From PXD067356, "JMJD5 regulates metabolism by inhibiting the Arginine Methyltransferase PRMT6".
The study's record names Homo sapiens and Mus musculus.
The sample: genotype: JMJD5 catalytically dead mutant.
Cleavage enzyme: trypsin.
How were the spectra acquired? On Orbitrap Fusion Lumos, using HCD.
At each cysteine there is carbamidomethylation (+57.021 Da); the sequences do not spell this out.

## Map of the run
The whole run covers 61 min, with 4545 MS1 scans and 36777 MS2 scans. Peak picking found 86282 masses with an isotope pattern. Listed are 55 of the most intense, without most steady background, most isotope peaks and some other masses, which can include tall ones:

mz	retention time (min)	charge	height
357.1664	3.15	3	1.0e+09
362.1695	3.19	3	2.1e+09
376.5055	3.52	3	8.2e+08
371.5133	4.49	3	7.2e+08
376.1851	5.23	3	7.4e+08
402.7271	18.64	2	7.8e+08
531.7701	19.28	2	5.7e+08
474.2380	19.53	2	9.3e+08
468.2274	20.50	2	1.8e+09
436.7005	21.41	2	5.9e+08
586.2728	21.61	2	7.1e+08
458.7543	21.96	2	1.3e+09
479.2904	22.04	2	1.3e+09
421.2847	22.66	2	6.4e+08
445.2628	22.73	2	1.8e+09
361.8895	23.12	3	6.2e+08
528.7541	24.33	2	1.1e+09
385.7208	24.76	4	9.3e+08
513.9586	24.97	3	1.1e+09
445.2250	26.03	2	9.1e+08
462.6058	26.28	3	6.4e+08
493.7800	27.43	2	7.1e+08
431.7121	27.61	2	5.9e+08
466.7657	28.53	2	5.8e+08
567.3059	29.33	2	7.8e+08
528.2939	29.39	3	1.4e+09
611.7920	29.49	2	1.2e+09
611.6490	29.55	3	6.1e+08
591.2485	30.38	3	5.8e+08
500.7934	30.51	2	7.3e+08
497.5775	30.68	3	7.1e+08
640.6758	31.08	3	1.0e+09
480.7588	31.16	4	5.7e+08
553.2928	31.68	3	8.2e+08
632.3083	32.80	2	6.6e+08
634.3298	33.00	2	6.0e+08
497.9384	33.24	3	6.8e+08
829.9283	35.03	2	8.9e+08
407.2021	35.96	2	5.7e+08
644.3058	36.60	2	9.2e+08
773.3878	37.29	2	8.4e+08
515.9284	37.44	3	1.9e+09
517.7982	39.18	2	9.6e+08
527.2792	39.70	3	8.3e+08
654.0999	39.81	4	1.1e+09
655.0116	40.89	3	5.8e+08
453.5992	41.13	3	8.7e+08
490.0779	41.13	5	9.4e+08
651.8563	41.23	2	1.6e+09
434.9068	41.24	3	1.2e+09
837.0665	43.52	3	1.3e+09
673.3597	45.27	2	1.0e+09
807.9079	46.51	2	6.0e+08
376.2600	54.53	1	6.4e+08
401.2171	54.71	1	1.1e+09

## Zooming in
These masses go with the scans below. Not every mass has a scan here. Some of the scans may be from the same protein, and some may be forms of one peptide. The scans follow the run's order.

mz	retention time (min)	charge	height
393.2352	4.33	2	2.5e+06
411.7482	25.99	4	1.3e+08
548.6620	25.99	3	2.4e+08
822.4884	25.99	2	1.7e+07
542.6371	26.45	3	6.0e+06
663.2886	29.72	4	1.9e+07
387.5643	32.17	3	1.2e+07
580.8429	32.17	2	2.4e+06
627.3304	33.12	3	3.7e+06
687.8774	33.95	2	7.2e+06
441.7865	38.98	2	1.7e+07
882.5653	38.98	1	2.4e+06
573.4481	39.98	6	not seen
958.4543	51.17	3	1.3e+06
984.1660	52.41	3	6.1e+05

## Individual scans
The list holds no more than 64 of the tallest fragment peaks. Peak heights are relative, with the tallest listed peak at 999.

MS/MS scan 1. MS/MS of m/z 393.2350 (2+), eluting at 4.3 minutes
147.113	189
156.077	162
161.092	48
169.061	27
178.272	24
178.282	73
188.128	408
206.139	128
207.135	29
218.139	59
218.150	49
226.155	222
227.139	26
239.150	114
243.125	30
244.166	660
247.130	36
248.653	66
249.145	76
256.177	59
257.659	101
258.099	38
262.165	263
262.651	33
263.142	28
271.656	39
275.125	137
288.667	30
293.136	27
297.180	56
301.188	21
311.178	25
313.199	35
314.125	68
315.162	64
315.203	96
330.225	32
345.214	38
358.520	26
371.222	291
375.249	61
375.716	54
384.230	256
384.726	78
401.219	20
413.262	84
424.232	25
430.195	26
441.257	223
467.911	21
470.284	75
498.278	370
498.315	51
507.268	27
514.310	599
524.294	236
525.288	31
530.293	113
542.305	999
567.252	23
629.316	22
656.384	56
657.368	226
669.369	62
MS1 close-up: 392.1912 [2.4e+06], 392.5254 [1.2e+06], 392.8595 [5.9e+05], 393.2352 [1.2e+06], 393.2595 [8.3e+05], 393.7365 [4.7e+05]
Matched peaks: 147.113 y1 +K, 244.166 y2 +P, 345.214 y3 +T, 530.293 y5 +GQ, 256.177 b2 +VR, 313.199 b3 +G, 441.257 b4 +Q, 542.305 b5 +T, 271.656 b5²⁺, 226.155 y2-H2O, 227.139 y2-NH3, 669.369 y6-NH3, 239.150 b2-NH3, 424.232 b4-NH3, 524.294 b5-H2O, 262.651 b5-H2O²⁺, 263.142 b5-NH3²⁺, 311.178 b6-H2O²⁺, 413.262 a4, 514.310 a5, 384.230 precursor-H2O²⁺, 384.726 precursor-NH3²⁺
Hits:
1. VRGQTPK - almost certain, 99%
Source protein: Ubiquitin-like FUBI-ribosomal protein eS30 fusion protein (FAU, P62861)

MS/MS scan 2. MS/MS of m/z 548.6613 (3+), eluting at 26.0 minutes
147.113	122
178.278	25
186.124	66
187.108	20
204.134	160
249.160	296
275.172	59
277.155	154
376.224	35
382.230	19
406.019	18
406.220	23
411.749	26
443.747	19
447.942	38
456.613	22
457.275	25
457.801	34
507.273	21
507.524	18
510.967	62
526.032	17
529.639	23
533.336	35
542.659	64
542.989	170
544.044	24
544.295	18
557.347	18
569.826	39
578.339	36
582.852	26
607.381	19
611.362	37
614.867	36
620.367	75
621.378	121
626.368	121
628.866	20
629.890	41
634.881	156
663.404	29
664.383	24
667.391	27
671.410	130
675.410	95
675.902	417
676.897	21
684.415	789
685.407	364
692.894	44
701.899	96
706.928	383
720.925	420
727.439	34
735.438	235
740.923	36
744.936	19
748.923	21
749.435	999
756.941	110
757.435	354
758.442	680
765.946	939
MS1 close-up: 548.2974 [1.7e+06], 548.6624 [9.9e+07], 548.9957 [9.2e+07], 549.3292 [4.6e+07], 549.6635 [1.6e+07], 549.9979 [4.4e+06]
Matched peaks: 147.113 y1 +K, 204.134 y2 +G, 275.172 y3 +A, 443.747 y8²⁺, 578.339 y10²⁺ +LR, 634.881 y11²⁺ +L, 684.415 y12²⁺ +V, 456.613 y12³⁺, 765.946 y13²⁺ +Y, 510.967 y13³⁺, 277.155 b2 +IY, 376.224 b3 +V, 457.801 b7²⁺, 557.347 b9²⁺ +QA, 621.378 b10²⁺ +Q, 685.407 b11²⁺ +Q, 720.925 b12²⁺ +A, 749.435 b13²⁺ +G, 186.124 y2-H2O, 187.108 y2-NH3, 569.826 y10-NH3²⁺, 626.368 y11-NH3²⁺, 675.902 y12-NH3²⁺, 757.435 y13-NH3²⁺, 676.897 b11-NH3²⁺, 740.923 b13-NH3²⁺, 249.160 a2, 542.659 precursor-H2O³⁺, 542.989 precursor-NH3³⁺
Hits:
1. IYVLLRRQAQQAGK - almost certain, 99%
Source protein: Enhancer of rudimentary homolog (ERH, P84090)

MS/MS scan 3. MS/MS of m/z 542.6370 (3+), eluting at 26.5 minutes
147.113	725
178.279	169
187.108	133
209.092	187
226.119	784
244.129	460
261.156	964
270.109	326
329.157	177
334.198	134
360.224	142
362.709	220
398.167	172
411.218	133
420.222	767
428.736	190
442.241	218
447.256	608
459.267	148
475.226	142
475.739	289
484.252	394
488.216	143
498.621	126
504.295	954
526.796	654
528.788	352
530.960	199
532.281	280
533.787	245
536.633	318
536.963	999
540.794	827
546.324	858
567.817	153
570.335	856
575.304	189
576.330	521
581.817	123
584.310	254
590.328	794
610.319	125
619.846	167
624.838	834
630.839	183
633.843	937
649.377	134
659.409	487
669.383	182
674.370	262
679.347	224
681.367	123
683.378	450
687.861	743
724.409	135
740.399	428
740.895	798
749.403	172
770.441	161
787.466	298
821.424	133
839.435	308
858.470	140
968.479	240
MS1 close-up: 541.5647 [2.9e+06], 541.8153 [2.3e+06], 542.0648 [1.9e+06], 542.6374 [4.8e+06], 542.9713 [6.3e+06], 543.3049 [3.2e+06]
Matched peaks: 147.113 y1 +K, 261.156 y2 +N, 360.224 y3 +V, 447.256 y4 +S, 546.324 y5 +V, 659.409 y6 +L, 787.466 y7 +Q, 528.788 y10²⁺ +PGD, 649.377 y12²⁺ +LK, 504.295 y14³⁺ +GR, 329.157 b3 +DGR, 442.241 b4 +L, 570.335 b5 +K, 334.198 b6²⁺ +P, 724.409 b7 +G, 362.709 b7²⁺, 839.435 b8 +D, 420.222 b8²⁺, 484.252 b9²⁺ +Q, 540.794 b10²⁺ +L, 590.328 b11²⁺ +V, 633.843 b12²⁺ +S, 683.378 b13²⁺ +V, 740.399 b14²⁺ +N, 244.129 y2-NH3, 770.441 y7-NH3, 821.424 b8-H2O, 411.218 b8-H2O²⁺, 475.739 b9-NH3²⁺, 532.281 b10-NH3²⁺, 581.817 b11-NH3²⁺, 624.838 b12-H2O²⁺, 674.370 b13-H2O²⁺, 536.633 precursor-H2O³⁺, 536.963 precursor-NH3³⁺, 187.108 internal-VS, 270.109 internal-PGD, 398.167 internal-PGDQ, 610.319 internal-PGDQLV
Hits:
1. DGRLKPGDQLVSVNK - almost certain, 99%
Source protein: Syntaxin-binding protein 4 (STXBP4, Q6ZWJ1)

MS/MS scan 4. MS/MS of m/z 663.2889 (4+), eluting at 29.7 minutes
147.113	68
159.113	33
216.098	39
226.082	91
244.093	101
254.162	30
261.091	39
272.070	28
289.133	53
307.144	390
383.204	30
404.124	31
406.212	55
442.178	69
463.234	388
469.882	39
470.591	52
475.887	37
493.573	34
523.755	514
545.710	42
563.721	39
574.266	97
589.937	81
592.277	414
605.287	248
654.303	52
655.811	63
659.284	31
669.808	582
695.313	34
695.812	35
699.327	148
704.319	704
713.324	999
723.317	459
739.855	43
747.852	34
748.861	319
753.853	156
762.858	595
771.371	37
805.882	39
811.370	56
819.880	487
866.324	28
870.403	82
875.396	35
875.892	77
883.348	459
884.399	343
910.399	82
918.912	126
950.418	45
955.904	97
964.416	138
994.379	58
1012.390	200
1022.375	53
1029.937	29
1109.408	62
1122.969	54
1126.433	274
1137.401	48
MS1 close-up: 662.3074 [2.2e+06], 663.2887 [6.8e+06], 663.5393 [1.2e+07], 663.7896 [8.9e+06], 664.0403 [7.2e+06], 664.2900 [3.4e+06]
Matched peaks: 147.113 y1 +K, 307.144 y2 +C, 406.212 y3 +V, 463.234 y4 +G, 592.277 y5 +E, 723.317 y6 +M, 883.348 y7 +C, 442.178 y7²⁺, 1012.390 y8 +E, 1126.433 y9 +N, 563.721 y9²⁺, 254.162 b2 +RP, 383.204 b3 +E, 523.755 b9²⁺, 605.287 b10²⁺ +Y, 669.808 b11²⁺ +E, 713.324 b12²⁺ +S, 475.887 b12³⁺, 762.858 b13²⁺ +V, 819.880 b14²⁺ +N, 884.399 b15²⁺ +E, 589.937 b15³⁺, 964.416 b16²⁺ +C, 1029.937 b17²⁺ +M, 1122.969 b19²⁺ +EG, 289.133 y2-H2O, 574.266 y5-H2O, 866.324 y7-NH3, 994.379 y8-H2O, 1109.408 y9-NH3, 704.319 b12-H2O²⁺, 753.853 b13-H2O²⁺, 811.370 b14-NH3²⁺, 875.396 b15-H2O²⁺, 875.892 b15-NH3²⁺, 955.904 b16-NH3²⁺, 216.098 internal-NE-CO, 226.082 internal-NE-H2O, 244.093 internal-NE, 261.091 internal-ME, 404.124 internal-NEC
Hits:
1. RPEGRTYADYESVNECMEGVCK - almost certain, 99%
Source protein: Enhancer of rudimentary homolog (ERH, P84090)

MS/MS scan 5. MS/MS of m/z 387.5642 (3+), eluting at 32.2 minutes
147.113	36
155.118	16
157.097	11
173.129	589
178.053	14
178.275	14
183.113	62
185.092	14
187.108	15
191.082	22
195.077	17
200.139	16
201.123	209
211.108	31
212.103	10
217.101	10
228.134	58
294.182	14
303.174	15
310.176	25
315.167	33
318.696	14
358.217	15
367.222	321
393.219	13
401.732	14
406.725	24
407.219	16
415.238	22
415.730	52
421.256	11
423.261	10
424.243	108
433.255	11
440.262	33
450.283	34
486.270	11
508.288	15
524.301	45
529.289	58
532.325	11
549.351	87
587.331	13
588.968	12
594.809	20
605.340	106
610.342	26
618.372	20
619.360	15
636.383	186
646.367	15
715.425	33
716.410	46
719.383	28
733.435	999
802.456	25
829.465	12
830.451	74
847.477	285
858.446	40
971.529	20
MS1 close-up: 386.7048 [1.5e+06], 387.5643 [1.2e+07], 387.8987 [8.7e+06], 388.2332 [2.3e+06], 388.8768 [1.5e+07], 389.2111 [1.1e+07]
Matched peaks: 147.113 y1 +K, 294.182 y2 +F, 450.283 y3 +R, 549.351 y4 +V, 636.383 y5 +S, 318.696 y5²⁺, 733.435 y6 +P, 367.222 y6²⁺, 847.477 y7 +N, 424.243 y7²⁺, 524.301 y9²⁺ +SL, 201.123 b2 +IS, 433.255 y3-NH3, 532.325 y4-NH3, 618.372 y5-H2O, 619.360 y5-NH3, 715.425 y6-H2O, 716.410 y6-NH3, 358.217 y6-H2O²⁺, 829.465 y7-H2O, 830.451 y7-NH3, 415.238 y7-H2O²⁺, 415.730 y7-NH3²⁺, 183.113 b2-H2O, 173.129 a2, 157.097 internal-PS-CO, 185.092 internal-PS, 187.108 internal-SV, 200.139 internal-LN-CO, 212.103 internal-NP, 228.134 internal-LN, 315.167 internal-SLN, 440.262 internal-PSVR, 587.331 internal-PSVRF
Hits:
1. ISLNPSVRFK - almost certain, 99%
Source protein: Syntaxin-binding protein 4 (STXBP4, Q6ZWJ1)

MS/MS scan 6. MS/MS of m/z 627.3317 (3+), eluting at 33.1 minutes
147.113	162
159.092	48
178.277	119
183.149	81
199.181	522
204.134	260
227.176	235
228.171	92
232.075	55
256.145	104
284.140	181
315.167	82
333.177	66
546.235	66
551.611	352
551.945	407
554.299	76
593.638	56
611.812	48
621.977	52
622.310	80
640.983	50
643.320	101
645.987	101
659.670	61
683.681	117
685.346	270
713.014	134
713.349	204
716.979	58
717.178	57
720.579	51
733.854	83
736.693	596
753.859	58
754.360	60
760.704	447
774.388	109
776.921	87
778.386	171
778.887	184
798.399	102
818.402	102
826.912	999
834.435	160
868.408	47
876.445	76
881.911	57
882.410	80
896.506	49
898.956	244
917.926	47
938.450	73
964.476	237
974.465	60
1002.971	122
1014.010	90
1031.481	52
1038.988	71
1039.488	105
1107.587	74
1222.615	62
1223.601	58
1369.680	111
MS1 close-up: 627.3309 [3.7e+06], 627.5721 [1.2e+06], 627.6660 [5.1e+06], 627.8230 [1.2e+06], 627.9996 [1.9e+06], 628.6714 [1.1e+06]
Matched peaks: 147.113 y1 +K, 1107.587 y9, 554.299 y9²⁺, 1222.615 y10 +D, 611.812 y10²⁺, 1369.680 y11 +F, 685.346 y11²⁺, 778.386 y12²⁺ +W, 826.912 y13²⁺ +P, 551.611 y13³⁺, 876.445 y14²⁺ +V, 228.171 b2 +KV, 818.402 y13-NH3²⁺, 546.235 internal-PWFD, 159.092 imm. W, 551.945 y13³⁺ isotope, 778.887 y12²⁺ isotope
Hits:
1. KVPWFDQQNGRTYLK - almost certain, 99%
Source protein: Histone H1.10 (H1-10, Q92522)

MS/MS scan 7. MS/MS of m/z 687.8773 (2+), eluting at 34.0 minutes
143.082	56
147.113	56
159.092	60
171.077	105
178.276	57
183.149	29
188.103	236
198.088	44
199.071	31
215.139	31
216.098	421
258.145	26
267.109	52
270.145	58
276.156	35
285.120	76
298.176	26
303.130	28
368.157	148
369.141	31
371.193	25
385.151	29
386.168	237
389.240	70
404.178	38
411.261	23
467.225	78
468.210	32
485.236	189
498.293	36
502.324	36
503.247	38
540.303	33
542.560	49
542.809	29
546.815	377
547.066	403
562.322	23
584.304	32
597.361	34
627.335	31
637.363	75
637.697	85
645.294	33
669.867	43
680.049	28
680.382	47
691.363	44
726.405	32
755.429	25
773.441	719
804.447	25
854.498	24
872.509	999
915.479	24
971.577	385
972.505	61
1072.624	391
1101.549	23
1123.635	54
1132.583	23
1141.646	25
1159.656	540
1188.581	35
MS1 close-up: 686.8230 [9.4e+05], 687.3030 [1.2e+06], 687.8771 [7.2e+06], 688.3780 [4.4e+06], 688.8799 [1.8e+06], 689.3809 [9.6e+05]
Matched peaks: 147.113 y1 +K, 276.156 y2 +E, 389.240 y3 +L, 502.324 y4 +L, 773.441 y7 +SPS, 872.509 y8 +V, 971.577 y9 +V, 1072.624 y10 +T, 1159.656 y11 +S, 216.098 b2 +NT, 303.130 b3 +S, 404.178 b4 +T, 503.247 b5 +V, 258.145 y2-H2O, 755.429 y7-H2O, 854.498 y8-H2O, 1141.646 y11-H2O, 198.088 b2-H2O, 199.071 b2-NH3, 285.120 b3-H2O, 386.168 b4-H2O, 485.236 b5-H2O, 584.304 b6-H2O, 188.103 a2, 298.176 internal-PSL, 371.193 internal-VSPS, 411.261 internal-PSLL, 540.303 internal-PSLLE
Hits:
1. NTSTVVSPSLLEK - almost certain, 99%
Source protein: Syntaxin-binding protein 4 (STXBP4, Q6ZWJ1)

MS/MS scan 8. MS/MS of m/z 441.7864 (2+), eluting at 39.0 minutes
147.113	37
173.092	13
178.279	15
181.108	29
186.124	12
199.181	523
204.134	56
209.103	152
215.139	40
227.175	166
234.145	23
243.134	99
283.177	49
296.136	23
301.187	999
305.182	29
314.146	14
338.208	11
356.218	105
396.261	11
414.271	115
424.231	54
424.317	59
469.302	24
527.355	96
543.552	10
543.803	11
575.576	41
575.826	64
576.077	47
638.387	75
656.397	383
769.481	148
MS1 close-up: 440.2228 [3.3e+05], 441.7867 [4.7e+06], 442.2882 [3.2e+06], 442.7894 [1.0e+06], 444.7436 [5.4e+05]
Matched peaks: 147.113 y1 +K, 204.134 y2 +G, 301.187 y3 +P, 414.271 y4 +L, 527.355 y5 +L, 656.397 y6 +E, 769.481 y7 +L, 227.175 b2 +LL, 356.218 b3 +E, 469.302 b4 +L, 186.124 y2-H2O, 283.177 y3-H2O, 396.261 y4-H2O, 638.387 y6-H2O, 338.208 b3-H2O, 199.181 a2, 215.139 internal-LE-CO, 243.134 internal-LE
Hits:
1. LLELLPGK - almost certain, 99%
Source protein: Cleavage and polyadenylation specificity factor subunit 7 (CPSF7, Q8N684)

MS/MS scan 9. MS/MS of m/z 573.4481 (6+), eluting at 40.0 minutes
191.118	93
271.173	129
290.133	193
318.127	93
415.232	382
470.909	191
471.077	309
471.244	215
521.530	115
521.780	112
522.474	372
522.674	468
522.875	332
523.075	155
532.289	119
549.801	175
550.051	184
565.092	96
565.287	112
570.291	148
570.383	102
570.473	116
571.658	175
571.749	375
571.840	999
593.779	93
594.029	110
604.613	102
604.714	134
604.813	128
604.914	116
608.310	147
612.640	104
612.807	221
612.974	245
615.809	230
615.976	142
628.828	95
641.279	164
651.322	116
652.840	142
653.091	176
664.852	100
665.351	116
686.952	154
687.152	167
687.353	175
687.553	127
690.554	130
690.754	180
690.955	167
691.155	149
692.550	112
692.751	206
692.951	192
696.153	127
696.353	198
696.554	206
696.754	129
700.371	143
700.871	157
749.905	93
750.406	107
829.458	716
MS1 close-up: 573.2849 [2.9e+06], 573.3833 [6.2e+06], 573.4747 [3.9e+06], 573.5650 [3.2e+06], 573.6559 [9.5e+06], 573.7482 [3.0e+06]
Matched peaks: 641.279 y5, 651.322 b5, 532.289 b8²⁺ +WIL, 565.287 y9-NH3²⁺, 570.291 precursor-H2O⁶⁺
Hits:
1. DEIRHWILPQDYDHAQAEARHLVYESDK at M+1 - about even, 45%
Source protein: Reticulocalbin-1 (RCN1, Q15293), if the peptide is right

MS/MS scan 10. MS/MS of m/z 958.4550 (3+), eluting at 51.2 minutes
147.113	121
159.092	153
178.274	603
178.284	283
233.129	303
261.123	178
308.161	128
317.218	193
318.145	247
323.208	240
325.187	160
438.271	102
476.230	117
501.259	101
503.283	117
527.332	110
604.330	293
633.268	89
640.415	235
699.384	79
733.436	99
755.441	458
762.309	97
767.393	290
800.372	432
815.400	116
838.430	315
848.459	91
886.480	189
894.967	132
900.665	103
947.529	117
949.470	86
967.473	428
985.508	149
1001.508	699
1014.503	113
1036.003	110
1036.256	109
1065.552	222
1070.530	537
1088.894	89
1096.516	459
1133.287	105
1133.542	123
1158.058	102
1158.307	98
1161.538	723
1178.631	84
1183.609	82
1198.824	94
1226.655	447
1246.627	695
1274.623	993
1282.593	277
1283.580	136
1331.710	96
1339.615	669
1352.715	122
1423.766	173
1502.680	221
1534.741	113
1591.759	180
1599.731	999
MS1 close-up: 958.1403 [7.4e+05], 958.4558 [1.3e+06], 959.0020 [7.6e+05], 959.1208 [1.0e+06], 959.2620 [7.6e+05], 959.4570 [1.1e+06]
Matched peaks: 147.113 y1 +K, 317.218 y3 +GI, 503.283 y5 +AD, 604.330 y6 +T, 767.393 y7 +Y, 838.430 y8 +A, 967.473 y9 +E, 1096.516 y10 +E, 1282.593 y11 +W, 1339.615 y12 +G, 1502.680 y13 +Y, 1599.731 y14 +P, 800.372 y14²⁺, 527.332 b5, 640.415 b6 +L, 755.441 b7 +D, 886.480 b8 +M, 1001.508 b9 +D, 501.259 b9²⁺, 1161.538 b10 +C, 1274.623 b11 +L, 1534.741 b13 +PY, 1591.759 b14 +G, 949.470 y9-H2O, 1133.542 a10, 1246.627 a11, 233.129 internal-PY-CO, 261.123 internal-PY, 318.145 internal-PYG, 633.268 internal-PYGWE, 762.309 internal-PYGWEE, 159.092 imm. W
Hits:
1. SVRALLDMDCLPYGWEEAYTADGIK - highly likely, 85%
2. SVRAILDMDCLPYGWEEAYTADGIK - less likely, 15%
Source protein: Syntaxin-binding protein 4 (STXBP4, Q6ZWJ1)

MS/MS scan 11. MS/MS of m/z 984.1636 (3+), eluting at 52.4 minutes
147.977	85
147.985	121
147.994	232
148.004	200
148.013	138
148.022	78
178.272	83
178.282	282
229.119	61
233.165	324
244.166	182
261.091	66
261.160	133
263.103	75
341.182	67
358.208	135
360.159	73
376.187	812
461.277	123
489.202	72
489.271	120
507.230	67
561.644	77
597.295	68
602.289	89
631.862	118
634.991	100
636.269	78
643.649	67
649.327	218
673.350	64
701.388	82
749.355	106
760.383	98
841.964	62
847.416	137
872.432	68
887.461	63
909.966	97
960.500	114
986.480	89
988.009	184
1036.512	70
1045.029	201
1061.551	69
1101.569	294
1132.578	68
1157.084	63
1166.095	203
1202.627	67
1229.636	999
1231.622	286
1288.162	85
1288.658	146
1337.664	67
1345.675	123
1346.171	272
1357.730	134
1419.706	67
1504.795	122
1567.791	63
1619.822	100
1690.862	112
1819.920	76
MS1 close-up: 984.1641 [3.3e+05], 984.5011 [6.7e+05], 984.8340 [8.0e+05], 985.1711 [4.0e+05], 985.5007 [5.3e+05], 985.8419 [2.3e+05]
Matched peaks: 244.166 y2 +PK, 358.208 y3 +N, 673.350 y6 +SLD, 760.383 y7 +S, 847.416 y8 +S, 960.500 y9 +L, 1061.551 y10 +T, 1229.636 y12 +PA, 1357.730 y13 +K, 1504.795 y14 +F, 1619.822 y15 +D, 1690.862 y16 +A, 988.009 y19²⁺ +GVQ, 1045.029 y20²⁺ +N, 1101.569 y21²⁺ +L, 1166.095 y22²⁺ +E, 1231.622 y23²⁺ +M, 1288.162 y24²⁺ +L, 1345.675 y25²⁺ +D, 261.160 b2 +IF, 376.187 b3 +D, 489.271 b4 +L, 749.355 b6 +ME, 1132.578 b10, 909.966 b16²⁺, 341.182 y3-NH3, 1036.512 y20-NH3²⁺, 1157.084 y22-H2O²⁺, 233.165 a2, 461.277 a4, 229.119 internal-DL, 261.091 internal-ME, 263.103 internal-FD, 360.159 internal-DLM, 489.202 internal-DLME, 507.230 internal-FDLM, 1288.658 y24²⁺ isotope, 1346.171 y25²⁺ isotope
Hits:
1. IFDLMELNGVQADFKPATLSSSLDNPK - almost certain, 99%
Source protein: Serine/threonine-protein kinase LMTK2 (LMTK2, Q8IWU2)

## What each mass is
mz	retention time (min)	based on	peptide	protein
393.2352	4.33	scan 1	VRGQTPK	FAU
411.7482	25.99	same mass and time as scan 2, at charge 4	IYVLLRRQAQQAGK	ERH
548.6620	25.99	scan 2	IYVLLRRQAQQAGK	ERH
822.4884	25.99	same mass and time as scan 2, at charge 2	IYVLLRRQAQQAGK	ERH
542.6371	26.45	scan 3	DGRLKPGDQLVSVNK	STXBP4
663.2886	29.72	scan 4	RPEGRTYADYESVNECMEGVCK	ERH
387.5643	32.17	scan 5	ISLNPSVRFK	STXBP4
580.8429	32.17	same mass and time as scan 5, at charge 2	ISLNPSVRFK	STXBP4
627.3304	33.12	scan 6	KVPWFDQQNGRTYLK	H1-10
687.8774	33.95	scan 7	NTSTVVSPSLLEK	STXBP4
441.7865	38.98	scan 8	LLELLPGK	CPSF7
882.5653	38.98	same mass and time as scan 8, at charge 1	LLELLPGK	CPSF7
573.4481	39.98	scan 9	DEIRHWILPQDYDHAQAEARHLVYESDK at M+1 (only a guess)	RCN1, if the peptide is right
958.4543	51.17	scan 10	SVRALLDMDCLPYGWEEAYTADGIK	STXBP4
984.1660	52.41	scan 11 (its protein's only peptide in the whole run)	IFDLMELNGVQADFKPATLSSSLDNPK	LMTK2 (rests on one peptide)

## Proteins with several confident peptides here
- Scans 2 and 4: 2 peptides of Enhancer of rudimentary homolog (ERH, P84090). These scans cover residues 13-34 and 91-104 of its 104 residues.
- Scans 3, 5, 7 and 10: 4 peptides of Syntaxin-binding protein 4 (STXBP4, Q6ZWJ1). These scans cover residues 4-16, 61-75, 207-216 and 488-512 of its 553 residues.